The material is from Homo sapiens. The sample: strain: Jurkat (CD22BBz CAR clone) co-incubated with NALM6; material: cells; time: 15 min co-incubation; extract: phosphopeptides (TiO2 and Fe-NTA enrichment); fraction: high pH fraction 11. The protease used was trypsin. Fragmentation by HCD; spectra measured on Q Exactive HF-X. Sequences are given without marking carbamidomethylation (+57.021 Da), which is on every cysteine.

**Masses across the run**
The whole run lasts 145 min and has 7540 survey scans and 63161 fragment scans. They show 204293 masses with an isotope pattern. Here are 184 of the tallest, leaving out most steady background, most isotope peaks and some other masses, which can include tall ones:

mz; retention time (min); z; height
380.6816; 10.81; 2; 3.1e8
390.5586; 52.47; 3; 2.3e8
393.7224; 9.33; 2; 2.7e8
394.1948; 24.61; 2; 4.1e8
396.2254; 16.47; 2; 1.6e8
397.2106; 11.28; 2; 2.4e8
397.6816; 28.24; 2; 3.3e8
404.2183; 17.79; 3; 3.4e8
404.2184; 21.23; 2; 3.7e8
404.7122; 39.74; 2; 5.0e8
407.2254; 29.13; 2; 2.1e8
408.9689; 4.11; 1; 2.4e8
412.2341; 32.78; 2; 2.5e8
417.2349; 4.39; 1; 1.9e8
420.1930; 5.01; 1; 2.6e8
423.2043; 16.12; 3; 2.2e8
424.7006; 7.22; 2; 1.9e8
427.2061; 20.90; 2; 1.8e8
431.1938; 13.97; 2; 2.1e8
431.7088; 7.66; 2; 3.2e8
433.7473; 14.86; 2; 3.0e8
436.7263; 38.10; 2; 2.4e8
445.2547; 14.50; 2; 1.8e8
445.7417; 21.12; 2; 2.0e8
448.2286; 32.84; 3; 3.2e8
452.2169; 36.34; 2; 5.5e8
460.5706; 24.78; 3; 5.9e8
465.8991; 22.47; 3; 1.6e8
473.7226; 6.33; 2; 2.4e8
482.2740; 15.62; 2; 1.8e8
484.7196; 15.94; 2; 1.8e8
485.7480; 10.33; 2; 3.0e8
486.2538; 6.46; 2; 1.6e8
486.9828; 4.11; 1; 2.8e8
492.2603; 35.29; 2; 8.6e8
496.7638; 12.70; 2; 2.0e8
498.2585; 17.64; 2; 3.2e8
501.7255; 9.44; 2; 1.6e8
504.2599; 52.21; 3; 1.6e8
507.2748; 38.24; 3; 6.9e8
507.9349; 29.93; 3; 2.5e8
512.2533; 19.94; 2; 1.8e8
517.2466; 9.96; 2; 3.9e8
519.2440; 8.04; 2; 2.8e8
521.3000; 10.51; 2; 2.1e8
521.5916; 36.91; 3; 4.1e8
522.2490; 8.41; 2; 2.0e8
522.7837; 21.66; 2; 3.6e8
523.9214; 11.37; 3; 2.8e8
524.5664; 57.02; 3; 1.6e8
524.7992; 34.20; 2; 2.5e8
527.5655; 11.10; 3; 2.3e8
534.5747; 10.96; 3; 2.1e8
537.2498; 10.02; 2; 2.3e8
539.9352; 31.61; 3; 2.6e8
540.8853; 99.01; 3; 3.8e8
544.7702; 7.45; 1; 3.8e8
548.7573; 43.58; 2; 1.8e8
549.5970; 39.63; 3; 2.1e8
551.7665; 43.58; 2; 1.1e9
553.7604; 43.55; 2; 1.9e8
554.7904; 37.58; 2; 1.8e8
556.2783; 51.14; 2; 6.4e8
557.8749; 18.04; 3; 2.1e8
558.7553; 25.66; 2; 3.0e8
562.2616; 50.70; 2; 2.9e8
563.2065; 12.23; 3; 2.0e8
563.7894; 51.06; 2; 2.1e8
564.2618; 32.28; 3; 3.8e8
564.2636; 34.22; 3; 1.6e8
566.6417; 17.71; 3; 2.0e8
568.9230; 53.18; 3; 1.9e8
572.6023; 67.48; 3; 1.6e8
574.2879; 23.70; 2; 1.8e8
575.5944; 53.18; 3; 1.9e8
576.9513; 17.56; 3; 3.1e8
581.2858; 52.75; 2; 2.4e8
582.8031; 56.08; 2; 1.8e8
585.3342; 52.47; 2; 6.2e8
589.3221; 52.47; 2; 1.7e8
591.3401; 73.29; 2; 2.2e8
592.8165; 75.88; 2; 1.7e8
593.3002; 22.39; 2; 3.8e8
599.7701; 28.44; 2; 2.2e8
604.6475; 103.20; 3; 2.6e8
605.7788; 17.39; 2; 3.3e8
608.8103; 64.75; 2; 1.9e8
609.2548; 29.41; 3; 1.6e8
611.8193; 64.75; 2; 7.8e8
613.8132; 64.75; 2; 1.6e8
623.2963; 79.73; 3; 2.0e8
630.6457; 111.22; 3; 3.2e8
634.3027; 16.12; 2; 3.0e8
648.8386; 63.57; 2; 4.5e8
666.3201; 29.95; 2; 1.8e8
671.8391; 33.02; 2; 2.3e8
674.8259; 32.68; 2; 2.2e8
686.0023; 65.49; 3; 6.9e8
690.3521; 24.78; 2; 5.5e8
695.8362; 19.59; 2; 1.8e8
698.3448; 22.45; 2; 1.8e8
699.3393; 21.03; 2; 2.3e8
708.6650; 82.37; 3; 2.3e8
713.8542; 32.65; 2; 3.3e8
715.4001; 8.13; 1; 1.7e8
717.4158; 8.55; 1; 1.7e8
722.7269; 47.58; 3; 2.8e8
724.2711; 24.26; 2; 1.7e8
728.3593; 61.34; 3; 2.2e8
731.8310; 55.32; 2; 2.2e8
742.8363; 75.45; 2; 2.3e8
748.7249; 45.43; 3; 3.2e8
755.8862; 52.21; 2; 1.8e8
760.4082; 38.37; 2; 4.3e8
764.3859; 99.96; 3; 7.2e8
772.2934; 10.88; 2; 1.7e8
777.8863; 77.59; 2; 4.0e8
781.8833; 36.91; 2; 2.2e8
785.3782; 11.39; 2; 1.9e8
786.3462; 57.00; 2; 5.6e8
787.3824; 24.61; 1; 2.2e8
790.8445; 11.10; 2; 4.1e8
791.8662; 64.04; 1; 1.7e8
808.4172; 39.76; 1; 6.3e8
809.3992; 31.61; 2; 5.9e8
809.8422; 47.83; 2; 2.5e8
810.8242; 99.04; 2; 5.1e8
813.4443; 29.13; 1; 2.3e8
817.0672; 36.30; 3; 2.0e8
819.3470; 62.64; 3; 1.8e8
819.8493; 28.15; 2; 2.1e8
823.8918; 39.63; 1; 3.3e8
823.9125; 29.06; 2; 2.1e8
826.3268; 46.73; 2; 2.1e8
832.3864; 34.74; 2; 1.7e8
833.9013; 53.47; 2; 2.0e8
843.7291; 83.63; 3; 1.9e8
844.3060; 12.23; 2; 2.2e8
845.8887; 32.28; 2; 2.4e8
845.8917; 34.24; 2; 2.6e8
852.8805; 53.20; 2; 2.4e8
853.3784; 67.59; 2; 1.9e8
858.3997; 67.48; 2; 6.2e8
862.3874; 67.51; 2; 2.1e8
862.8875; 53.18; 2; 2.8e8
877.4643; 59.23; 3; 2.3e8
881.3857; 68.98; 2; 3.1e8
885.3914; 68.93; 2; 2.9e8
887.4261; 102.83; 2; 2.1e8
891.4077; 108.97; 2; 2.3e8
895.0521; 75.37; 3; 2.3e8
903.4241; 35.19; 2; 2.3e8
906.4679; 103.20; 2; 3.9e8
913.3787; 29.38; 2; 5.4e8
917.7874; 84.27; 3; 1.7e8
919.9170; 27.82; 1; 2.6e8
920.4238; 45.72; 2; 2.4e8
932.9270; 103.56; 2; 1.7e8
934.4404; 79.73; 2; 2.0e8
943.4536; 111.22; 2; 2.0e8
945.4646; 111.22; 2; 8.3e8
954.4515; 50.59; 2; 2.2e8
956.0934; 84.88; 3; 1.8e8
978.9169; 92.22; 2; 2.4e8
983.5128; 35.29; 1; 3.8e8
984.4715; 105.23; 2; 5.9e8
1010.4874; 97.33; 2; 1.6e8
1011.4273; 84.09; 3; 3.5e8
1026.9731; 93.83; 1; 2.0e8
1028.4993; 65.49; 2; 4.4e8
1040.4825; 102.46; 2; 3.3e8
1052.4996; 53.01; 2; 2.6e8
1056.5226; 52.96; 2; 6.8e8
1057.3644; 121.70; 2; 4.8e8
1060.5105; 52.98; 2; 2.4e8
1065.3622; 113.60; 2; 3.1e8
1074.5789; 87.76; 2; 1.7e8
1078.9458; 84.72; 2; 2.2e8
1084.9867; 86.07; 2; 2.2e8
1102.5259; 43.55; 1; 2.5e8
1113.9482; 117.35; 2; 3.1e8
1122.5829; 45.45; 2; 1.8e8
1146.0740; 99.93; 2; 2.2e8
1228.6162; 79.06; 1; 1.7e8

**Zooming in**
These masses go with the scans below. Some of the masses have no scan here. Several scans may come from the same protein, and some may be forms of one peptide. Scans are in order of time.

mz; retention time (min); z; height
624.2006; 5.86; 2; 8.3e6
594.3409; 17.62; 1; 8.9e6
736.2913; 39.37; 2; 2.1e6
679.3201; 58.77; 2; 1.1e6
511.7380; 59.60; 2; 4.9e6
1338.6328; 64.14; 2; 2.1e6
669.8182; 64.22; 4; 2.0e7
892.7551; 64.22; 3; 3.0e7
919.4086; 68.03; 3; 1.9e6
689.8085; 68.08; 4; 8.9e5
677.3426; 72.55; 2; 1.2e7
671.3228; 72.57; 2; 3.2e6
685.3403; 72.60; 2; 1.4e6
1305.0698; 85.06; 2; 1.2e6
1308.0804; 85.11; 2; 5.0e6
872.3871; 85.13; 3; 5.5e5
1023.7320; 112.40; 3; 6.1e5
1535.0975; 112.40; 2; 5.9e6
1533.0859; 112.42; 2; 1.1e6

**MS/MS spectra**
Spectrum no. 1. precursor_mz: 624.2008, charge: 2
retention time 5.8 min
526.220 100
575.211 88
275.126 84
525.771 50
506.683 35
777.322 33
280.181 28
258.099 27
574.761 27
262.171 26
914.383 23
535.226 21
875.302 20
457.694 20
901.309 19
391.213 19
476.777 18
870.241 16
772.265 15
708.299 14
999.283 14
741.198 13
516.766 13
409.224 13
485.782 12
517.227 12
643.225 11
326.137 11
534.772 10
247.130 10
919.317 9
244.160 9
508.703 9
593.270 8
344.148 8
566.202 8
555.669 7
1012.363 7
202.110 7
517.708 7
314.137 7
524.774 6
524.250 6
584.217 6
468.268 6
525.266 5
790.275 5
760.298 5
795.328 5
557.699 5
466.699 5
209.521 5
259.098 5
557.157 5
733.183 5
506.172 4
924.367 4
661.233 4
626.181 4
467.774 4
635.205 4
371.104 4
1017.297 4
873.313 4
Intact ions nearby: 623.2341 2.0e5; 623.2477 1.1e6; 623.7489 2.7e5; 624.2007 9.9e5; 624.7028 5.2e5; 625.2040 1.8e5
Shortlist: {"HHS(+79.97)DS(+79.97)DEEK(+4.03)": 0.99}
Source protein: Zinc finger CCCH domain-containing protein 4 (ZC3H4, Q9UPT8)
Marked peaks: {"y2": 280.181, "y3": 409.224, "y4": 524.250, "y8++": 555.669, "b2": 275.126, "b4": 557.157, "y2-H2O": 262.171, "y3-H2O": 391.213, "y5-H3PO4": 593.270, "y6-H3PO4": 708.299, "y7-H3PO4": 875.302, "y8-H3PO4": 1012.363, "y8-H3PO4++": 506.683, "b3-H3PO4": 344.148, "b6-H3PO4": 741.198, "b6-H3PO4++": 371.104, "b7-H3PO4": 870.241, "b8-H3PO4": 999.283, "a2": 247.130, "prec-H3PO4++": 575.211}

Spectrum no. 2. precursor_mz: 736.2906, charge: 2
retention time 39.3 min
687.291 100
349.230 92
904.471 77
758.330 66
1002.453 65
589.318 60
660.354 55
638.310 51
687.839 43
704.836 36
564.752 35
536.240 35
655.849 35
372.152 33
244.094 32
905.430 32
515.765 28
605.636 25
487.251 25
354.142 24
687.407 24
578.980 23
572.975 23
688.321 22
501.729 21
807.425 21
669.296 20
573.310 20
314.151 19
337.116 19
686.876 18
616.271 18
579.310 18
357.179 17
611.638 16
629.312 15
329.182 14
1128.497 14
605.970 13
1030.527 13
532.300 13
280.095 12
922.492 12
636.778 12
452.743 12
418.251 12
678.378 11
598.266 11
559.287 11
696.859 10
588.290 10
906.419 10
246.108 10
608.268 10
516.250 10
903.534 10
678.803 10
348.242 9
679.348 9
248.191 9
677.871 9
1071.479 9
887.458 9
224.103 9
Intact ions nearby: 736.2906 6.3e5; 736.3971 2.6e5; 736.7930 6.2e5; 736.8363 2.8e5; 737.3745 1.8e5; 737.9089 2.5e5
Shortlist: {"TGSGS(+79.97)PFAGNS(+79.97)PAR(+6.02)": 0.99}
Source protein: Zinc finger CCCH domain-containing protein 4 (ZC3H4, Q9UPT8)
Marked peaks: {"y3": 349.230, "y6": 687.291, "y7": 758.330, "y9": 1002.453, "y9++": 501.729, "b3": 246.108, "y4-H3PO4": 418.251, "y5-H3PO4": 532.300, "y6-H3PO4": 589.318, "y7-H3PO4": 660.354, "y8-H3PO4": 807.425, "y9-H3PO4": 904.471, "y9-H3PO4++": 452.743, "y10-H3PO4": 1071.479, "y10-H3PO4++": 536.240, "y11-H3PO4": 1128.497, "y11-H3PO4++": 564.752, "y12-H3PO4++": 608.268, "y13-H3PO4++": 636.778, "b5-H3PO4": 372.152, "b7-H3PO4": 616.271}

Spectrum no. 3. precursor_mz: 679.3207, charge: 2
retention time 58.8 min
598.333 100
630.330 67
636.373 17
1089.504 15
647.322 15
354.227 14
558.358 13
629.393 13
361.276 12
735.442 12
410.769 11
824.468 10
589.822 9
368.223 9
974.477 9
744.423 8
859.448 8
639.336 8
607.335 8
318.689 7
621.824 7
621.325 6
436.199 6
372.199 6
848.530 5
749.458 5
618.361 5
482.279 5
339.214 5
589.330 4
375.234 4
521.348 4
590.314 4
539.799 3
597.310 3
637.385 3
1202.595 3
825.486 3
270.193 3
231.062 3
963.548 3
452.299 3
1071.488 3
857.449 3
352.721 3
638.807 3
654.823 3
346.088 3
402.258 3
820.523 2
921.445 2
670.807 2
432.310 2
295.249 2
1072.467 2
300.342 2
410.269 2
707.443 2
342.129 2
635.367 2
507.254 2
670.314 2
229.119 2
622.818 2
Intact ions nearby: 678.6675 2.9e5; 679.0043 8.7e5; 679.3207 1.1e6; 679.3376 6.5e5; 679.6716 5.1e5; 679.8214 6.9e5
Shortlist: {"RIS(+79.97)LSGLDNM(+15.99)R": 0.90}
Source protein: GRB2-associated-binding protein 3 (GAB3, Q8WWW8)
Marked peaks: {"y3": 436.199, "y8": 921.445, "b2": 270.193, "y3-CH4SO": 372.199, "y8-CH4SO": 857.449, "b3-H3PO4": 339.214, "b4-H3PO4": 452.299, "b8-H3PO4": 824.468, "prec-H3PO4++": 630.330, "prec-CH4SO++": 647.322, "prec-H2O++": 670.314, "prec-NH3++": 670.807}

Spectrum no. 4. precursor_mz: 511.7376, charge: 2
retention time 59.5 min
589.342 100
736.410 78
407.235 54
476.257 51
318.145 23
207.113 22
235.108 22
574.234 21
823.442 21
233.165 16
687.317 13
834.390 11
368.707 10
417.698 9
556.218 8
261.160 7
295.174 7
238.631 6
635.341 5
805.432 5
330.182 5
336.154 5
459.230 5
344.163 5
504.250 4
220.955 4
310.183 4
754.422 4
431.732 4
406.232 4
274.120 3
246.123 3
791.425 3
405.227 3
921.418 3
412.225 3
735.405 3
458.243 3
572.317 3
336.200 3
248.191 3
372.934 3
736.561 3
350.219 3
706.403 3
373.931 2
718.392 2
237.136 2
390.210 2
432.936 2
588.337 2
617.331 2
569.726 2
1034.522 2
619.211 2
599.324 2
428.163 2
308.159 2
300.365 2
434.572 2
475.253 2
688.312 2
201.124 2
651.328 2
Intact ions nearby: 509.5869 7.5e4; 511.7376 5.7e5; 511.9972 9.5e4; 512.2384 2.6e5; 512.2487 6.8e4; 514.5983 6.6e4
Shortlist: {"TSFLS(+79.97)PER(+6.02)": 0.99}
Source protein: GRB2-associated-binding protein 3 (GAB3, Q8WWW8)
Marked peaks: {"y2": 310.183, "y3": 407.235, "y4": 574.234, "y5": 687.317, "y5++": 344.163, "y6": 834.390, "y6++": 417.698, "y7": 921.418, "b3": 336.154, "y3-NH3": 390.210, "y4-H3PO4": 476.257, "y4-H2O": 556.218, "y4-H3PO4++": 238.631, "y5-H3PO4": 589.342, "y5-H3PO4++": 295.174, "y6-H3PO4": 736.410, "y6-H3PO4++": 368.707, "y7-H3PO4": 823.442, "y7-H3PO4++": 412.225, "b3-H2O": 318.145, "a3": 308.159, "internal SF-CO": 207.113, "internal FL-CO": 233.165, "internal SF": 235.108, "internal FL": 261.160}

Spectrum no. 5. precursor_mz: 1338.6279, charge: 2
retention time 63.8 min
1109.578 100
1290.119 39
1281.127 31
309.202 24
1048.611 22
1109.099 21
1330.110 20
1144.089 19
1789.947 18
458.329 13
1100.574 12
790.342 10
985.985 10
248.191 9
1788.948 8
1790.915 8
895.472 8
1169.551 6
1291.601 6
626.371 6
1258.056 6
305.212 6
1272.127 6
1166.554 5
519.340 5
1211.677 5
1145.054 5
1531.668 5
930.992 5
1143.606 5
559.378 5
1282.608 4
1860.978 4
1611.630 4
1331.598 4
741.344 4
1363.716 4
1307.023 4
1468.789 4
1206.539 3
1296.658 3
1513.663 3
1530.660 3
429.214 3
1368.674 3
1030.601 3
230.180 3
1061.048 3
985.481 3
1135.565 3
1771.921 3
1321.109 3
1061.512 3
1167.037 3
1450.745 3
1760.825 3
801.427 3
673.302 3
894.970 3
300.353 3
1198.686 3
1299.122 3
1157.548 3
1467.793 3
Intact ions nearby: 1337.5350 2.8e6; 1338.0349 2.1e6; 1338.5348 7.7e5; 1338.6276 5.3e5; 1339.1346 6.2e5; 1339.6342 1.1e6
Shortlist: {"EYS(+79.97)PPYAPSHQQYPPSHATPLPK(+4.03)": 0.90}
Source protein: Zinc finger CCCH domain-containing protein 4 (ZC3H4, Q9UPT8)
Marked peaks: {"y2": 248.191, "y4": 458.329, "y5": 559.378, "y10": 1048.611, "y11": 1211.677, "y13": 1467.793, "y16": 1788.948, "y16++": 894.970, "y2-H2O": 230.180, "y10-H2O": 1030.601, "y16-NH3": 1771.921, "b7-H3PO4": 790.342, "b13-H3PO4": 1530.660, "b13-NH3": 1611.630, "prec-NH3++": 1330.110, "internal PPYA": 429.214, "y13 isotope": 1468.789, "b13-H3PO4 isotope": 1531.668}

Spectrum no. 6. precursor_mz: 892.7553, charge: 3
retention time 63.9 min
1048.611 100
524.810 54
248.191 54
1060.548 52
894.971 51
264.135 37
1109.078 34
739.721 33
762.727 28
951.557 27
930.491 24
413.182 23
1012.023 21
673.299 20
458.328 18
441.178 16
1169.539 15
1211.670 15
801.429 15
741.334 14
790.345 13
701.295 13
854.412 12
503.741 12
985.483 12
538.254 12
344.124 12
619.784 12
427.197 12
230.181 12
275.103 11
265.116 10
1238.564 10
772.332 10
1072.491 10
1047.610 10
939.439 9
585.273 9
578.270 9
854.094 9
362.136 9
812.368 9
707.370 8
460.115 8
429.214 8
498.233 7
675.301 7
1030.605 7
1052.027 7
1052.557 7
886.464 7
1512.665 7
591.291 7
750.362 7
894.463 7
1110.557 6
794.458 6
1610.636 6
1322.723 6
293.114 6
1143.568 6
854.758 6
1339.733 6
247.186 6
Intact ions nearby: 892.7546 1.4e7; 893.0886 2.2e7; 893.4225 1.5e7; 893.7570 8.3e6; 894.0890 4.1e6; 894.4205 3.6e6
Same neutral mass as scan 5, at another charge and at about the same time. Shared peaks include scan 5's y2, y4, y10, y11 and y16++.
Shortlist: {"EYS(+79.97)PPYAPSHQQYPPSHATPLPK(+4.03)": 0.99}
Source protein: Zinc finger CCCH domain-containing protein 4 (ZC3H4, Q9UPT8)
Marked peaks: {"y2": 248.191, "y4": 458.328, "y9": 951.557, "y10": 1048.611, "y10++": 524.810, "y11": 1211.670, "y12": 1339.733, "y16++": 894.971, "y17++": 930.491, "y18++": 1012.023, "y19++": 1060.548, "y20++": 1109.078, "y20+++": 739.721, "b2": 293.114, "b3": 460.115, "y2-H2O": 230.181, "y10-H2O": 1030.605, "y16-NH3++": 886.464, "y19-NH3++": 1052.027, "b2-H2O": 275.103, "b3-H3PO4": 362.136, "b7-H3PO4": 790.345, "b13-H2O": 1610.636, "a2": 265.116, "internal PPYA": 429.214, "internal PSHQQ": 578.270, "internal PPSHAT": 591.291, "internal PSHQQY": 741.334}

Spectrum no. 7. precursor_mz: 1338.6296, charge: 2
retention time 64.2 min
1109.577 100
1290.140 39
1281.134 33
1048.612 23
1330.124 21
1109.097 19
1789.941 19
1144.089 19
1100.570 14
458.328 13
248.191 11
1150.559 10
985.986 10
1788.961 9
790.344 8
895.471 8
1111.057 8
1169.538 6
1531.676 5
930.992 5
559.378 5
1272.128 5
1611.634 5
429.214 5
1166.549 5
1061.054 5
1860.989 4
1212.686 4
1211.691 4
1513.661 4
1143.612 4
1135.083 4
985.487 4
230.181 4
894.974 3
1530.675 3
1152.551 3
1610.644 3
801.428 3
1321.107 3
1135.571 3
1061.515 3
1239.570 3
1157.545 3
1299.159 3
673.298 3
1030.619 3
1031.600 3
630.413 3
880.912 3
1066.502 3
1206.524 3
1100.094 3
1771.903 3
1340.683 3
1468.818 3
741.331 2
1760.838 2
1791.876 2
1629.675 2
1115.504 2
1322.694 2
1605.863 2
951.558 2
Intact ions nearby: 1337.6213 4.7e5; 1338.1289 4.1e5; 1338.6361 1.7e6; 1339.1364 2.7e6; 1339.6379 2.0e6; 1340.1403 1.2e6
Same neutral mass as scan 6, at another charge and at about the same time. The peaks in common include scan 6's y2, y4, y9, y10 and y16++.
Shortlist: {"EYS(+79.97)PPYAPSHQQYPPSHATPLPK(+4.03)": 0.90}
Source protein: Zinc finger CCCH domain-containing protein 4 (ZC3H4, Q9UPT8)
Marked peaks: {"y2": 248.191, "y4": 458.328, "y5": 559.378, "y6": 630.413, "y9": 951.558, "y10": 1048.612, "y16++": 894.974, "y2-H2O": 230.181, "y12-NH3": 1322.694, "y16-NH3": 1771.903, "y20-NH3++": 1100.570, "b7-H3PO4": 790.344, "b13-H3PO4": 1530.675, "b13-H2O": 1610.644, "b13-NH3": 1611.634, "b21-NH3++": 1206.524, "prec-NH3++": 1330.124, "internal PPYA": 429.214, "internal PSHQQY": 741.331, "b13-H3PO4 isotope": 1531.676}

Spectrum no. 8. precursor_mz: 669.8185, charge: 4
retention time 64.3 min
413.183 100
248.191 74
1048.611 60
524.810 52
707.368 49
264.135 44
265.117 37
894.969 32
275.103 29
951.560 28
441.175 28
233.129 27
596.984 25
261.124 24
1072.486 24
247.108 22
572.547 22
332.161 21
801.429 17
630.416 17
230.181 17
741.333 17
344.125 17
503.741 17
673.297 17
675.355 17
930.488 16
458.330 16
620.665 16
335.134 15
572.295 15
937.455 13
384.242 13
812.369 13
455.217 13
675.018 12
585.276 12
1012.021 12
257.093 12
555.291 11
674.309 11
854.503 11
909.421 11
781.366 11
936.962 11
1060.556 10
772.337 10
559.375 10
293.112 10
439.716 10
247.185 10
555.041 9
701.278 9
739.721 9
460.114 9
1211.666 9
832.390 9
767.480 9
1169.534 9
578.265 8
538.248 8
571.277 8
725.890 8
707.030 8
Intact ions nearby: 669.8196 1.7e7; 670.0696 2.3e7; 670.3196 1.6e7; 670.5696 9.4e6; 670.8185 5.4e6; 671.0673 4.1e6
Same neutral mass as scan 7, in a different charge state and at about the same time. Recurring here: that scan's y2, y4, y5, y6, y9, y10 and y16++.
Shortlist: {"EYS(+79.97)PPYAPSHQQYPPSHATPLPK(+4.03)": 0.95}
Source protein: Zinc finger CCCH domain-containing protein 4 (ZC3H4, Q9UPT8)
Marked peaks: {"y2": 248.191, "y4": 458.330, "y5": 559.375, "y6": 630.416, "y7": 767.480, "y7++": 384.242, "y8": 854.503, "y9": 951.560, "y10": 1048.611, "y10++": 524.810, "y11": 1211.666, "y16++": 894.969, "y16+++": 596.984, "y17++": 930.488, "y17+++": 620.665, "y18++": 1012.021, "y18+++": 675.018, "y19++": 1060.556, "y19+++": 707.368, "y20+++": 739.721, "y20++++": 555.041, "b2": 293.112, "b3": 460.114, "y2-H2O": 230.181, "y13-NH3++": 725.890, "b2-H2O": 275.103, "a2": 265.117, "internal PY-CO": 233.129, "internal PY": 261.124, "internal PYA": 332.161, "internal PSHQQY": 741.333, "y20++++ isotope": 555.291, "y18+++ isotope": 675.355}

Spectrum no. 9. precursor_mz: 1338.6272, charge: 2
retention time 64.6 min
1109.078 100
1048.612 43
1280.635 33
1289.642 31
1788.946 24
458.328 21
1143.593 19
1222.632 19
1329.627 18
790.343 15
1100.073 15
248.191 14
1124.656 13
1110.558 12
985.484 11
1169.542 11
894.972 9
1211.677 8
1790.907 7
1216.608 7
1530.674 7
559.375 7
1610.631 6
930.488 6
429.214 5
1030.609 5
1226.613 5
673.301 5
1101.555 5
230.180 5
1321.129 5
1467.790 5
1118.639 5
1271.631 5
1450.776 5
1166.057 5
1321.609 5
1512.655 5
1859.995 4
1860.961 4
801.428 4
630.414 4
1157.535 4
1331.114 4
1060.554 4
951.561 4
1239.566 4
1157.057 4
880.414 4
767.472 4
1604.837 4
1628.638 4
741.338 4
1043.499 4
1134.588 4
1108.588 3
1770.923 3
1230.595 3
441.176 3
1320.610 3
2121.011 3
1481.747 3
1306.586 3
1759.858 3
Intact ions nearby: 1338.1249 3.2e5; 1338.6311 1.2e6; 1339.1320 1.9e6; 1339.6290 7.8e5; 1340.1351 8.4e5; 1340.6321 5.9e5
Same precursor as scan 5. Recurring here: that scan's y2, y4, y5, y10, y11, y13, y16 and y16++.
Shortlist: {"EYS(+79.97)PPYAPSHQQYPPSHATPLPK(+4.03)": 0.99}
Source protein: Zinc finger CCCH domain-containing protein 4 (ZC3H4, Q9UPT8)
Marked peaks: {"y2": 248.191, "y4": 458.328, "y5": 559.375, "y6": 630.414, "y7": 767.472, "y9": 951.561, "y10": 1048.612, "y11": 1211.677, "y13": 1467.790, "y14": 1604.837, "y16": 1788.946, "y16++": 894.972, "y17": 1859.995, "y17++": 930.488, "y19++": 1060.554, "y20++": 1109.078, "b13": 1628.638, "y2-H2O": 230.180, "y10-H2O": 1030.609, "y13-NH3": 1450.776, "y16-H2O": 1770.923, "y20-H2O++": 1100.073, "y21-H3PO4++": 1143.593, "b7-H3PO4": 790.343, "b13-H3PO4": 1530.674, "b13-H2O": 1610.631, "b21-H3PO4++": 1166.057, "prec-H3PO4++": 1289.642, "prec-H2O++": 1329.627, "internal PPYA": 429.214, "internal PSHQQY": 741.338}

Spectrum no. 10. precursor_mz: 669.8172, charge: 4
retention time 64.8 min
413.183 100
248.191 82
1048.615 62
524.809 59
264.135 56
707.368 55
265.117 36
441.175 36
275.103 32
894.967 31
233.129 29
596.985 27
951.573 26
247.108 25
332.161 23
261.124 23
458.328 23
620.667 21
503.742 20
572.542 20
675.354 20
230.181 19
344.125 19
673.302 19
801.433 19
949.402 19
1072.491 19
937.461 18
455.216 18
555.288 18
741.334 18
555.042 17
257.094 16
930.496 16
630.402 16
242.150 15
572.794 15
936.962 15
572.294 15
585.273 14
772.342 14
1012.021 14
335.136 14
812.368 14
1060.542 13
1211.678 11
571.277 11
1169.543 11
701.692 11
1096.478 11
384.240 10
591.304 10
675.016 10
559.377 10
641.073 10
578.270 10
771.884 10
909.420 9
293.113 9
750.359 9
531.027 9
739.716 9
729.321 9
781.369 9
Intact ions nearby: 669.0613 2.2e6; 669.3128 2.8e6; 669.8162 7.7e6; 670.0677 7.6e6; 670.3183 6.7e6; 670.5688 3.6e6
Same neutral mass as scan 9, at another charge and at about the same time. The peaks in common include scan 9's y5, y6, y9, y10, y11, y16++, y17++ and y19++.
Shortlist: {"EYS(+79.97)PPYAPSHQQYPPSHATPLPK(+4.03)": 0.95}
Source protein: Zinc finger CCCH domain-containing protein 4 (ZC3H4, Q9UPT8)
Marked peaks: {"y2": 248.191, "y4": 458.328, "y5": 559.377, "y6": 630.402, "y7++": 384.240, "y9": 951.573, "y10": 1048.615, "y10++": 524.809, "y11": 1211.678, "y16++": 894.967, "y16+++": 596.985, "y17++": 930.496, "y17+++": 620.667, "y18++": 1012.021, "y18+++": 675.016, "y19++": 1060.542, "y19+++": 707.368, "y20+++": 739.716, "y20++++": 555.042, "b2": 293.113, "y2-H2O": 230.181, "b2-H2O": 275.103, "a2": 265.117, "internal PY-CO": 233.129, "internal PY": 261.124, "internal PYA": 332.161, "internal PSHQQ": 578.270, "internal PSHQQY": 741.334, "y20++++ isotope": 555.288, "y18+++ isotope": 675.354}

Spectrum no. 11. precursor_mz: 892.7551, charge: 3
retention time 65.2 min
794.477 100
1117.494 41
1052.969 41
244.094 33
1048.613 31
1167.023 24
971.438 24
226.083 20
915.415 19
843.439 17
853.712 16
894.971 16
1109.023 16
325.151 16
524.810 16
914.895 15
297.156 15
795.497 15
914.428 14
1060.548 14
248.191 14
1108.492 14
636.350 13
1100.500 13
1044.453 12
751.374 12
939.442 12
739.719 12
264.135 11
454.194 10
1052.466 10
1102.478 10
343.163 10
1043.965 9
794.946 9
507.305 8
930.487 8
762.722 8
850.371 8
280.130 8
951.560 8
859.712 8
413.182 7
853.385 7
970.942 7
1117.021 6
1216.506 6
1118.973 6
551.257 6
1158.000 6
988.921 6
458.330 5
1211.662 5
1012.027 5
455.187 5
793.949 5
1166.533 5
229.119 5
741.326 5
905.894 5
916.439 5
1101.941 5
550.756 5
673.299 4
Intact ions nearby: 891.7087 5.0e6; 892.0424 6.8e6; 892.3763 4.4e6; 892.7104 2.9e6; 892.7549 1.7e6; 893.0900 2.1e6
Shortlist: {"EY(+79.97)SPPYAPSHQQYPPSHATPLPK(+4.03)": 0.45, "EYS(+79.97)PPYAPSHQQYPPSHATPLPK(+4.03)": 0.40}
Source protein: Zinc finger CCCH domain-containing protein 4 (ZC3H4, Q9UPT8)
Marked peaks for the first candidate: {"y2": 248.191, "y4": 458.330, "y9": 951.560, "y10": 1048.613, "y10++": 524.810, "y16++": 894.971, "y17++": 930.487, "y18++": 1012.027, "y19++": 1060.548, "y20+++": 739.719}

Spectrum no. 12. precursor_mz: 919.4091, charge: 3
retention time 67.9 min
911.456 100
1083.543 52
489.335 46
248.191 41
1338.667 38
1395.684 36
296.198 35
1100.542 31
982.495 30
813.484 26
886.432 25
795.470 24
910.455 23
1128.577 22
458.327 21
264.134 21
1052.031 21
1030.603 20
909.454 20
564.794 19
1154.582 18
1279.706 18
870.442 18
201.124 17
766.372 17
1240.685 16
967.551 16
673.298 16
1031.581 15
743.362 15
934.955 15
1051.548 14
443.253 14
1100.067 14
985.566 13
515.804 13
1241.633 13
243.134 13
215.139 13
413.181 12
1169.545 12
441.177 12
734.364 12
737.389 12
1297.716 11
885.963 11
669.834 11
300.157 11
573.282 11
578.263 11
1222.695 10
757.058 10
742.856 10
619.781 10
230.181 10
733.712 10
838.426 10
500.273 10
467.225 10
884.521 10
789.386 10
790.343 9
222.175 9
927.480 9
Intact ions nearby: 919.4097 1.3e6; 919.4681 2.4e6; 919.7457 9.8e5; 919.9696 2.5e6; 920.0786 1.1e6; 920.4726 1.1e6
Against scan 8, the neutral mass is about 79.96 Da heavier. Recurring here: that scan's y2 and y4. Moved by the same mass, divided by the ion's charge: that scan's y10 to 1128.577, y10++ to 564.794, y16++ to 934.955, y19++ to 1100.542, y20+++ to 766.372.
Shortlist: {"EYS(+79.97)PPYAPSHQQYPPSHAT(+79.97)PLPK(+4.03)": 0.60, "EYS(+79.97)PPYAPSHQQYPPS(+79.97)HATPLPK(+4.03)": 0.30}
Source protein: Zinc finger CCCH domain-containing protein 4 (ZC3H4, Q9UPT8)
Marked peaks for the first candidate: {"y2": 248.191, "y4": 458.327, "y10": 1128.577, "y10++": 564.794, "y15++": 886.432, "y16++": 934.955, "y19++": 1100.542, "y20+++": 766.372, "y2-H2O": 230.181, "y10-H3PO4": 1030.603, "y10-H3PO4++": 515.804, "y16-H3PO4++": 885.963, "y19-H3PO4++": 1051.548, "y20-H3PO4++": 1100.067, "b7-H3PO4": 790.343}

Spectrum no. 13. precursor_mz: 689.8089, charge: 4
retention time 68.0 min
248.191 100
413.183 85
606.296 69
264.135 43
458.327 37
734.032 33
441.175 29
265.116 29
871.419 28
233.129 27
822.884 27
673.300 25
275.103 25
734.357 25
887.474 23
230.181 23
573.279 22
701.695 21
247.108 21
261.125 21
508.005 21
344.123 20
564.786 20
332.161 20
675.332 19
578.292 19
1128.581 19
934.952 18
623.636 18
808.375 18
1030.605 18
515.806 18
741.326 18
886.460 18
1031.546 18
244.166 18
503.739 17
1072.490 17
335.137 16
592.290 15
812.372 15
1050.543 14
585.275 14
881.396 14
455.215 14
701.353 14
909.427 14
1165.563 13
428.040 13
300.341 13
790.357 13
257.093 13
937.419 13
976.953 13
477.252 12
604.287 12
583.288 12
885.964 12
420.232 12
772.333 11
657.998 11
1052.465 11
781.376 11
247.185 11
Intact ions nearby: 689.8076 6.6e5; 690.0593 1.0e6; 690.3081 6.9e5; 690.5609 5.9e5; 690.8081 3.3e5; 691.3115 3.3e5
Shortlist: {"EYS(+79.97)PPYAPSHQQYPPSHAT(+79.97)PLPK(+4.03)": 0.40, "EYS(+79.97)PPYAPSHQQYPPS(+79.97)HATPLPK(+4.03)": 0.15}
Source protein: Zinc finger CCCH domain-containing protein 4 (ZC3H4, Q9UPT8), if the peptide is right
Marked peaks for the first candidate: {"y2": 248.191, "y4": 458.327, "y10": 1128.581, "y10++": 564.786, "y16++": 934.952, "y16+++": 623.636, "y19+++": 734.032, "y2-H2O": 230.181, "y10-H3PO4": 1030.605, "y10-H3PO4++": 515.806, "y12-H2O++": 701.353, "y16-H3PO4++": 885.964, "b2-H2O": 275.103, "a2": 265.116, "internal PYA": 332.161, "internal PSHQQY": 741.326, "y16-H3PO4++ isotope": 886.460}

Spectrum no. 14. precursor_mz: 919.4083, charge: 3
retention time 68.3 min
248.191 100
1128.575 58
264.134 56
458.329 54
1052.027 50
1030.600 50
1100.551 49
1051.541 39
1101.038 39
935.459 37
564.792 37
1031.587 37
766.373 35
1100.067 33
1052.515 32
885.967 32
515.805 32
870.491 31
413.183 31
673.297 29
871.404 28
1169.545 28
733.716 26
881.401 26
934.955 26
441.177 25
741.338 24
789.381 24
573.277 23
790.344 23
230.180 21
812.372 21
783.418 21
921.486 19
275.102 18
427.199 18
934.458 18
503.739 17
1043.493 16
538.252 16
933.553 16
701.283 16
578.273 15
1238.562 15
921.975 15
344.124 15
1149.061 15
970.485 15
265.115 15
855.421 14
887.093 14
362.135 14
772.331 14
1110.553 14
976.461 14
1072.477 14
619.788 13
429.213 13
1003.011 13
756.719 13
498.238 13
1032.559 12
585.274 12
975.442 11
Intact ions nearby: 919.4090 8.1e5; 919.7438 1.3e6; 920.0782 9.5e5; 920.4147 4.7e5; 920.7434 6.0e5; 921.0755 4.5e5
Against scan 8, the neutral mass is about 79.96 Da heavier. Shared peaks include scan 8's y2 and y4. Moved by the same mass, divided by the ion's charge: that scan's y8 to 934.458, y10 to 1128.575, y10++ to 564.792, y16++ to 934.955, y17++ to 970.485.
Shortlist: {"EYS(+79.97)PPYAPSHQQYPPSHAT(+79.97)PLPK(+4.03)": 0.55, "EYS(+79.97)PPYAPSHQQYPPS(+79.97)HATPLPK(+4.03)": 0.35}
Source protein: Zinc finger CCCH domain-containing protein 4 (ZC3H4, Q9UPT8)
Marked peaks for the first candidate: {"y2": 248.191, "y4": 458.329, "y8": 934.458, "y10": 1128.575, "y10++": 564.792, "y16++": 934.955, "y17++": 970.485, "y20++": 1149.061, "y20+++": 766.373, "y2-H2O": 230.180, "y9-H3PO4": 933.553, "y10-H3PO4": 1030.600, "y10-H2O": 1110.553, "y10-H3PO4++": 515.805, "y16-H3PO4++": 885.967, "y17-H3PO4++": 921.486, "y18-H3PO4++": 1003.011, "y18-NH3++": 1043.493, "y19-H3PO4++": 1051.541, "y20-H3PO4++": 1100.067, "b2-H2O": 275.102, "b3-H3PO4": 362.135, "b7-H3PO4": 790.344, "a2": 265.115, "internal PPYA": 429.213, "internal PSHQQ": 578.273, "y16++ isotope": 935.459}

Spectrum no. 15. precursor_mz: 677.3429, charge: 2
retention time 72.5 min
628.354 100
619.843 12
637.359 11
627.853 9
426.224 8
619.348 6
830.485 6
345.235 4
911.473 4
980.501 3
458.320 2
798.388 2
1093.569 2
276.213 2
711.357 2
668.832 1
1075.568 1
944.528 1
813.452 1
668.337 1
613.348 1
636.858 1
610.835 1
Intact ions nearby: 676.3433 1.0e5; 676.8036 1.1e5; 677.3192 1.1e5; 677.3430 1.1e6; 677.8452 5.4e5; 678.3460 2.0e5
Shortlist: {"R(+6.02)IS(+79.97)LSGLDNMR(+6.02)": 0.99}
Source protein: GRB2-associated-binding protein 3 (GAB3, Q8WWW8)
Marked peaks: {"y3": 426.224, "y6": 711.357, "y7": 798.388, "y8": 911.473, "b2": 276.213, "y9-H3PO4": 980.501, "y10-H3PO4": 1093.569, "b3-H3PO4": 345.235, "b4-H3PO4": 458.320, "b8-H3PO4": 830.485, "b9-H3PO4": 944.528, "b10-H3PO4": 1075.568, "prec-H3PO4++": 628.354, "prec-H2O++": 668.337, "prec-NH3++": 668.832}

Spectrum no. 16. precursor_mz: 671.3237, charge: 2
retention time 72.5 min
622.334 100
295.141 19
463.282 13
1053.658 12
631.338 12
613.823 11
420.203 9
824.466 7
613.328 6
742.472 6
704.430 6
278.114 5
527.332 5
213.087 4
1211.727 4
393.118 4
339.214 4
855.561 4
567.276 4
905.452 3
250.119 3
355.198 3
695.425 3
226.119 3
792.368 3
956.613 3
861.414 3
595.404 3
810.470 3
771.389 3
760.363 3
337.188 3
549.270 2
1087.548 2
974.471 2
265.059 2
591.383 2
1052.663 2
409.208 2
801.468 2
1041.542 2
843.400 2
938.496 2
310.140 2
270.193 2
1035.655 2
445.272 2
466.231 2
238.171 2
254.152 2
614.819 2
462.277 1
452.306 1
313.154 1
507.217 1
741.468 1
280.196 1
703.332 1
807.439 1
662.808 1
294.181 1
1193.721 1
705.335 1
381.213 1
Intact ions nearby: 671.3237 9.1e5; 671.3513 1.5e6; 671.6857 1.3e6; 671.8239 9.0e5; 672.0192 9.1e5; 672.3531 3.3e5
Relative to scan 3, this peptide measures about 15.99 Da lighter. Recurring here: scan 3's b2. Shifted by that mass: that scan's y3 to 420.203, y8 to 905.452.
Shortlist: {"RIS(+79.97)LSGLDNMR": 0.99}
Source protein: GRB2-associated-binding protein 3 (GAB3, Q8WWW8)
Marked peaks: {"y3": 420.203, "y6": 705.335, "y7": 792.368, "y8": 905.452, "b2": 270.193, "y9-H3PO4": 974.471, "y10-H3PO4": 1087.548, "b3-H3PO4": 339.214, "b8-H3PO4": 824.466, "prec-H3PO4++": 622.334, "prec-NH3++": 662.808}

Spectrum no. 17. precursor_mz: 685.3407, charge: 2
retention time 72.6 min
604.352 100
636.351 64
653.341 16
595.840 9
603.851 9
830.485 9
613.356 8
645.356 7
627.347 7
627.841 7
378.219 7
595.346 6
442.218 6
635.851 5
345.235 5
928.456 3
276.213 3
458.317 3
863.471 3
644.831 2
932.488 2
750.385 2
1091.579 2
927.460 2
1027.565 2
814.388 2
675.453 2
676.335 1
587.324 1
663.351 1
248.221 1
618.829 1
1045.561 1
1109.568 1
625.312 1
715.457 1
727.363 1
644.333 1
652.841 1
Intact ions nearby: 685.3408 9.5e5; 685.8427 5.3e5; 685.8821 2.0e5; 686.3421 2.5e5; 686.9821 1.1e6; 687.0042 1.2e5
Against scan 15, the neutral mass is about 16.00 Da heavier. The peaks in common include that scan's b2. Moved by the same mass: scan 15's y3 to 442.218, y6 to 727.363, y7 to 814.388, y8 to 927.460.
Shortlist: {"R(+6.02)IS(+79.97)LSGLDNM(+15.99)R(+6.02)": 0.99}
Source protein: GRB2-associated-binding protein 3 (GAB3, Q8WWW8)
Marked peaks: {"y3": 442.218, "y6": 727.363, "y7": 814.388, "y8": 927.460, "b2": 276.213, "b8": 928.456, "y3-CH4SO": 378.219, "y6-CH4SO": 663.351, "y7-CH4SO": 750.385, "y8-CH4SO": 863.471, "y10-H3PO4": 1109.568, "b3-H3PO4": 345.235, "b4-H3PO4": 458.317, "b5-H2O": 625.312, "b7-H3PO4": 715.457, "b8-H3PO4": 830.485, "b10-H3PO4": 1091.579, "a2": 248.221, "prec-H3PO4++": 636.351, "prec-CH4SO++": 653.341, "prec-H2O++": 676.335}

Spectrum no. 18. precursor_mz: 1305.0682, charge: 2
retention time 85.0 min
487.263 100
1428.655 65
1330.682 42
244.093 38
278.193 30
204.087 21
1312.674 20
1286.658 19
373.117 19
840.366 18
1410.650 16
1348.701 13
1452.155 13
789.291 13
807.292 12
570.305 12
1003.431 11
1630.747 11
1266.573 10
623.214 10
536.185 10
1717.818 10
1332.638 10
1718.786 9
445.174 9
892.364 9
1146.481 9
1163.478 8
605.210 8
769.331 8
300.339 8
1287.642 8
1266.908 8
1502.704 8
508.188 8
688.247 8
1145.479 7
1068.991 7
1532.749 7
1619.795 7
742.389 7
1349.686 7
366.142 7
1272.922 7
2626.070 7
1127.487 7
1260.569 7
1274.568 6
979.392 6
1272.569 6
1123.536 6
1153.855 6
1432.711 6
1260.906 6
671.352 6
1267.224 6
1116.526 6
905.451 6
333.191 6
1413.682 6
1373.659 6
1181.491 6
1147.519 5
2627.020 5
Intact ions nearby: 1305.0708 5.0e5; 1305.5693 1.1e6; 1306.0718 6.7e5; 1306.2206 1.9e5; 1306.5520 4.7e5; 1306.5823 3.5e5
Shortlist: {"DQLPDCYSTTPGGTLYATT(+79.97)PGGTR": 0.95}
Source protein: Eukaryotic translation initiation factor 4E-binding protein 3 (EIF4EBP3, O60516)
Marked peaks: {"y3": 333.191, "y5": 487.263, "y7": 769.331, "y8": 840.366, "y9": 1003.431, "y10": 1116.526, "y12": 1274.568, "y14": 1428.655, "y16": 1630.747, "y17": 1717.818, "b2": 244.093, "b7": 892.364, "b8": 979.392, "b10": 1181.491, "y6-H3PO4": 570.305, "y7-H3PO4": 671.352, "y8-H3PO4": 742.389, "y9-H3PO4": 905.451, "y14-H3PO4": 1330.682, "y14-H2O": 1410.650, "y16-H3PO4": 1532.749, "y17-H3PO4": 1619.795, "b10-H2O": 1163.478, "internal PDC": 373.117, "internal PDCY": 536.185, "internal PDCYS": 623.214}

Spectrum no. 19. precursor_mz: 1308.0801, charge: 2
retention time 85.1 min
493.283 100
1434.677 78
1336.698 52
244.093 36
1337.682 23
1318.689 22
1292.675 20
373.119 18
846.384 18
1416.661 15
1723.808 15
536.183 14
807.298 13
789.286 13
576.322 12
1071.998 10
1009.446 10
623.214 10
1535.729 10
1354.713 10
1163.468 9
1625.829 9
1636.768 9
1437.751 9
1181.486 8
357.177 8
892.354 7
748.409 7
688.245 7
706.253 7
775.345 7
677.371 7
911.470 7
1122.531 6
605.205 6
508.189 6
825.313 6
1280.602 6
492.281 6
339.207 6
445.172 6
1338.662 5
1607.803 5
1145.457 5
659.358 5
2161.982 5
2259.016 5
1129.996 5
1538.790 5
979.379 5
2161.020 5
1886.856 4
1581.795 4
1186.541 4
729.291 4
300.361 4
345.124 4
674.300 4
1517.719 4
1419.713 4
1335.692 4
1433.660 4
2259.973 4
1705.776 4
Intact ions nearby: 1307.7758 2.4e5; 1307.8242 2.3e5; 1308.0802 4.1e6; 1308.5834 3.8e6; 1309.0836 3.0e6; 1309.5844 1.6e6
Relative to scan 18, this peptide measures about 6.02 Da heavier. Shared peaks include that scan's b2, b7, b8 and b10. Shifted by that mass: scan 18's y3 to 339.207, y5 to 493.283, y7 to 775.345, y8 to 846.384, y9 to 1009.446.
Shortlist: {"DQLPDCYSTTPGGTLYATT(+79.97)PGGTR(+6.02)": 0.99}
Source protein: Eukaryotic translation initiation factor 4E-binding protein 3 (EIF4EBP3, O60516)
Marked peaks: {"y3": 339.207, "y5": 493.283, "y6": 674.300, "y7": 775.345, "y8": 846.384, "y9": 1009.446, "y10": 1122.531, "y12": 1280.602, "y14": 1434.677, "y15": 1535.729, "y16": 1636.768, "y17": 1723.808, "y18": 1886.856, "y21++": 1129.996, "y22++": 1186.541, "b2": 244.093, "b3": 357.177, "b6": 729.291, "b7": 892.354, "b8": 979.379, "b10": 1181.486, "y6-H3PO4": 576.322, "y7-H3PO4": 677.371, "y8-H3PO4": 748.409, "y9-H3PO4": 911.470, "y14-H3PO4": 1336.698, "y14-H2O": 1416.661, "y15-H3PO4": 1437.751, "y15-H2O": 1517.719, "y16-H3PO4": 1538.790, "y17-H3PO4": 1625.829, "y17-H2O": 1705.776, "y21-H3PO4": 2161.020, "b10-H2O": 1163.468, "internal PDC": 373.119, "internal PDCY": 536.183, "internal PDCYS": 623.214}

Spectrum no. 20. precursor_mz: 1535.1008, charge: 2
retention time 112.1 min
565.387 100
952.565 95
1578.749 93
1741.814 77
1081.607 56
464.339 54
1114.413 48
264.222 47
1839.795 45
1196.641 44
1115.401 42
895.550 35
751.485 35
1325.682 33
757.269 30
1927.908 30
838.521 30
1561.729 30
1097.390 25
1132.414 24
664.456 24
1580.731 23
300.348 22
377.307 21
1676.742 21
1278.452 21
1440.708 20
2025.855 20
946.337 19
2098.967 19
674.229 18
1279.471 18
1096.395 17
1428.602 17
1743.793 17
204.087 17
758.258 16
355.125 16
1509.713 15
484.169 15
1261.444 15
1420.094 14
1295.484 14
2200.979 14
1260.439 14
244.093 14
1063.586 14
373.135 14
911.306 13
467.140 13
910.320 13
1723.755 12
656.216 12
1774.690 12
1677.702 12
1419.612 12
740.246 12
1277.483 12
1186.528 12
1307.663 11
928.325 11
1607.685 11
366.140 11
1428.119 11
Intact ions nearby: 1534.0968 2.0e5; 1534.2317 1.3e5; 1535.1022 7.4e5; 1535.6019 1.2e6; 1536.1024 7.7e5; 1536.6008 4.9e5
Shortlist: {"ENEEGDTGNWYS(+79.97)S(+79.97)DEDEGGSSVTSILK(+4.03)": 0.99}
Source protein: Zinc finger CCCH domain-containing protein 4 (ZC3H4, Q9UPT8)
Marked peaks: {"y2": 264.222, "y3": 377.307, "y4": 464.339, "y5": 565.387, "y6": 664.456, "y7": 751.485, "y8": 838.521, "y9": 895.550, "y10": 952.565, "y11": 1081.607, "y12": 1196.641, "y13": 1325.682, "y14": 1440.708, "y15": 1607.685, "y16": 1774.690, "b2": 244.093, "b3": 373.135, "b6": 674.229, "b9": 946.337, "b10": 1132.414, "b11": 1295.484, "y11-H2O": 1063.586, "y13-H2O": 1307.663, "y15-H3PO4": 1509.713, "y16-H3PO4": 1676.742, "y17-H3PO4": 1839.795, "y18-H3PO4": 2025.855, "b3-H2O": 355.125, "b4-H2O": 484.169, "b6-H2O": 656.216, "b7-H2O": 757.269, "b7-NH3": 758.258, "b9-H2O": 928.325, "b10-H2O": 1114.413, "b10-NH3": 1115.401, "b11-H2O": 1277.483, "b11-NH3": 1278.452}

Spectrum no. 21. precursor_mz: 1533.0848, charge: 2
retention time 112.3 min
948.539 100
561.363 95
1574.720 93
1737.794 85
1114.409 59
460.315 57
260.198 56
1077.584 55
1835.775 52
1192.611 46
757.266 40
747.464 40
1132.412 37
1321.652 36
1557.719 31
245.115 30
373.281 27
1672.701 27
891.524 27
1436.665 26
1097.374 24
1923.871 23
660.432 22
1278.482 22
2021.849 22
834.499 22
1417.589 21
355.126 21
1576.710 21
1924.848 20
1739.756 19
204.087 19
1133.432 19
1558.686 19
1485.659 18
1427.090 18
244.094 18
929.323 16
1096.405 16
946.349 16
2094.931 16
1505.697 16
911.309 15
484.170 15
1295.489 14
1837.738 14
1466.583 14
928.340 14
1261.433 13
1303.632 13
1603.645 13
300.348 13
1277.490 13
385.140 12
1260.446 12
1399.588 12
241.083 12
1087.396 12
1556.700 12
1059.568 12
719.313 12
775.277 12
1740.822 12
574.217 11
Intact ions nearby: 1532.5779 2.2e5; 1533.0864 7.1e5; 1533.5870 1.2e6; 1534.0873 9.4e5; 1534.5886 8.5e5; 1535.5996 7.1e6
Relative to scan 20, the neutral mass is about 4.03 Da lighter. Shared peaks include that scan's b2, b9 and b11. Shifted by that mass: scan 20's y2 to 260.198, y3 to 373.281, y4 to 460.315, y5 to 561.363, y6 to 660.432.
Shortlist: {"ENEEGDTGNWYS(+79.97)S(+79.97)DEDEGGSSVTSILK": 0.99}
Source protein: Zinc finger CCCH domain-containing protein 4 (ZC3H4, Q9UPT8)
Marked peaks: {"y2": 260.198, "y3": 373.281, "y4": 460.315, "y5": 561.363, "y6": 660.432, "y7": 747.464, "y8": 834.499, "y9": 891.524, "y10": 948.539, "y11": 1077.584, "y12": 1192.611, "y13": 1321.652, "b2": 244.094, "b7": 775.277, "b9": 946.349, "b11": 1295.489, "y11-H2O": 1059.568, "y13-H2O": 1303.632, "y15-H3PO4": 1505.697, "y16-H3PO4": 1672.701, "y17-H3PO4": 1835.775, "y18-H3PO4": 2021.849, "b3-H2O": 355.126, "b4-H2O": 484.170, "b7-H2O": 757.266, "b9-H2O": 928.340, "b9-NH3": 929.323, "b10-H2O": 1114.409}

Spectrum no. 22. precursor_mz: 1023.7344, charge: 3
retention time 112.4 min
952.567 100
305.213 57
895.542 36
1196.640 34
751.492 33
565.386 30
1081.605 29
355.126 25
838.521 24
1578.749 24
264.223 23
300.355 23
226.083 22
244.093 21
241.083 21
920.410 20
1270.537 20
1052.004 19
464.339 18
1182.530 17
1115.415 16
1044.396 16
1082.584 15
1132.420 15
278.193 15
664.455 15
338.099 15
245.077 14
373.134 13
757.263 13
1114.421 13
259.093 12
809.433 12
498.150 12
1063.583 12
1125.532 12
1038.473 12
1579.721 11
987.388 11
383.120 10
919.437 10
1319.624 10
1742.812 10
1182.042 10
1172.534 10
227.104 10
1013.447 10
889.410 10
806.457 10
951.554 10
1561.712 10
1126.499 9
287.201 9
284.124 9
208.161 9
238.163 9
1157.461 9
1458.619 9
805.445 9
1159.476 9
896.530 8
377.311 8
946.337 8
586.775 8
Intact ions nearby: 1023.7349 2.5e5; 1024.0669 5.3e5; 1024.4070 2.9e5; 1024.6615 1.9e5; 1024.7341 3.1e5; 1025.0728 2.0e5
Same neutral mass as scan 20, at another charge and at about the same time. Shared peaks include that scan's y5, y6, y7, y8, y9, y10, y11 and y12.
Shortlist: {"ENEEGDTGNWYS(+79.97)S(+79.97)DEDEGGSSVTSILK(+4.03)": 0.60, "ENEEGDTGNWY(+79.97)SS(+79.97)DEDEGGSSVTSILK(+4.03)": 0.20, "ENEEGDTGNWY(+79.97)S(+79.97)SDEDEGGSSVTSILK(+4.03)": 0.15}
Source protein: Zinc finger CCCH domain-containing protein 4 (ZC3H4, Q9UPT8)
Marked peaks for the first candidate: {"y2": 264.223, "y3": 377.311, "y4": 464.339, "y5": 565.386, "y6": 664.455, "y7": 751.492, "y8": 838.521, "y9": 895.542, "y10": 952.567, "y11": 1081.605, "y12": 1196.640, "b2": 244.093, "b3": 373.134, "b9": 946.337, "b10": 1132.420, "b2-H2O": 226.083, "b3-H2O": 355.126, "b7-H2O": 757.263, "internal EE-H2O": 241.083, "internal DE": 245.077, "internal EE": 259.093}

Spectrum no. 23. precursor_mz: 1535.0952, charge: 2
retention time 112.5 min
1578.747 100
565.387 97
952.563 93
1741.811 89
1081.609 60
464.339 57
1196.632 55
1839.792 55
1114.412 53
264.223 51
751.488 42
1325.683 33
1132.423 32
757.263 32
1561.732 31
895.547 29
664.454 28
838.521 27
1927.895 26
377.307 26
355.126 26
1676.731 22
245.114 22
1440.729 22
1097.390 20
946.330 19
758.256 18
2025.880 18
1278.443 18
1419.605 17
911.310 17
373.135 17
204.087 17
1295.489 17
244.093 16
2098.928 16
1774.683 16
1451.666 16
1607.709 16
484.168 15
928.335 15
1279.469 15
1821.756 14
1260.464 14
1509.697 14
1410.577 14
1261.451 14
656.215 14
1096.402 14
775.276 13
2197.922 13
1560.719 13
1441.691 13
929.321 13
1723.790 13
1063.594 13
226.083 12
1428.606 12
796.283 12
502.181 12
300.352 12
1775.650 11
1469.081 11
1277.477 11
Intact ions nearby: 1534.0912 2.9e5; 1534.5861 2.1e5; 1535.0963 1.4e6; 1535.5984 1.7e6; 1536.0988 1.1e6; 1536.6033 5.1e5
The same precursor as scan 20 and at about the same time. The peaks in common include that scan's y8, y9, y10, y11, y12, y13, y15 and y16.
Shortlist: {"ENEEGDTGNWYS(+79.97)S(+79.97)DEDEGGSSVTSILK(+4.03)": 0.99}
Source protein: Zinc finger CCCH domain-containing protein 4 (ZC3H4, Q9UPT8)
Marked peaks: {"y2": 264.223, "y3": 377.307, "y4": 464.339, "y5": 565.387, "y6": 664.454, "y7": 751.488, "y8": 838.521, "y9": 895.547, "y10": 952.563, "y11": 1081.609, "y12": 1196.632, "y13": 1325.683, "y15": 1607.709, "y16": 1774.683, "b2": 244.093, "b3": 373.135, "b4": 502.181, "b7": 775.276, "b9": 946.330, "b10": 1132.423, "b11": 1295.489, "y11-H2O": 1063.594, "y16-H3PO4": 1676.731, "y17-H3PO4": 1839.792, "y18-H3PO4": 2025.880, "b2-H2O": 226.083, "b3-H2O": 355.126, "b4-H2O": 484.168, "b6-H2O": 656.215, "b7-H2O": 757.263, "b7-NH3": 758.256, "b9-H2O": 928.335, "b9-NH3": 929.321, "b10-H2O": 1114.412, "b11-H2O": 1277.477, "b11-NH3": 1278.443}

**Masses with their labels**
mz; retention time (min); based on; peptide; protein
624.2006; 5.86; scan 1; HHS(+79.97)DS(+79.97)DEEK(+4.03); ZC3H4
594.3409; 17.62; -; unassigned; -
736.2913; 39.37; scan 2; TGSGS(+79.97)PFAGNS(+79.97)PAR(+6.02); ZC3H4
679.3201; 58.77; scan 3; RIS(+79.97)LSGLDNM(+15.99)R; GAB3
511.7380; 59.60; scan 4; TSFLS(+79.97)PER(+6.02); GAB3
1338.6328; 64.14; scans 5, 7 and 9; EYS(+79.97)PPYAPSHQQYPPSHATPLPK(+4.03); ZC3H4
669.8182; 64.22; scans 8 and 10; EYS(+79.97)PPYAPSHQQYPPSHATPLPK(+4.03); ZC3H4
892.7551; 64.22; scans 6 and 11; EYS(+79.97)PPYAPSHQQYPPSHATPLPK(+4.03); ZC3H4
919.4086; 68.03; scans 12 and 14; EYS(+79.97)PPYAPSHQQYPPSHAT(+79.97)PLPK(+4.03) (site uncertain); ZC3H4
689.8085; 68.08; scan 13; EYS(+79.97)PPYAPSHQQYPPSHAT(+79.97)PLPK(+4.03) (only a guess); ZC3H4, if the peptide is right
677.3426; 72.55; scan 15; R(+6.02)IS(+79.97)LSGLDNMR(+6.02); GAB3
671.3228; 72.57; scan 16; RIS(+79.97)LSGLDNMR; GAB3
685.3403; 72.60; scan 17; R(+6.02)IS(+79.97)LSGLDNM(+15.99)R(+6.02); GAB3
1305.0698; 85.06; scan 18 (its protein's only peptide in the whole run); DQLPDCYSTTPGGTLYATT(+79.97)PGGTR; EIF4EBP3 (rests on one peptide)
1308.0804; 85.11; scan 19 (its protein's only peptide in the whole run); DQLPDCYSTTPGGTLYATT(+79.97)PGGTR(+6.02); EIF4EBP3 (rests on one peptide)
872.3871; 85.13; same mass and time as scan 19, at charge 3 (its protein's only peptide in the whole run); DQLPDCYSTTPGGTLYATT(+79.97)PGGTR(+6.02); EIF4EBP3 (rests on one peptide)
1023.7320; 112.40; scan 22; ENEEGDTGNWYS(+79.97)S(+79.97)DEDEGGSSVTSILK(+4.03) (site uncertain); ZC3H4
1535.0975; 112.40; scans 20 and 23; ENEEGDTGNWYS(+79.97)S(+79.97)DEDEGGSSVTSILK(+4.03); ZC3H4
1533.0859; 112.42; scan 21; ENEEGDTGNWYS(+79.97)S(+79.97)DEDEGGSSVTSILK; ZC3H4

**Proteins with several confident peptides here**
- Scans 1, 2, 5, 6, 7, 8, 9, 10, 11, 12, 14, 20, 21, 22 and 23: 4 peptides of Zinc finger CCCH domain-containing protein 4 (ZC3H4, Q9UPT8). These scans cover residues 90-98, 157-179, 796-822 and 1265-1278 of its 1303 residues. Scan 13 may belong here too.
- Scans 3, 4, 15, 16 and 17: 2 peptides of GRB2-associated-binding protein 3 (GAB3, Q8WWW8). These scans cover residues 342-352 and 478-485 of its 586 residues.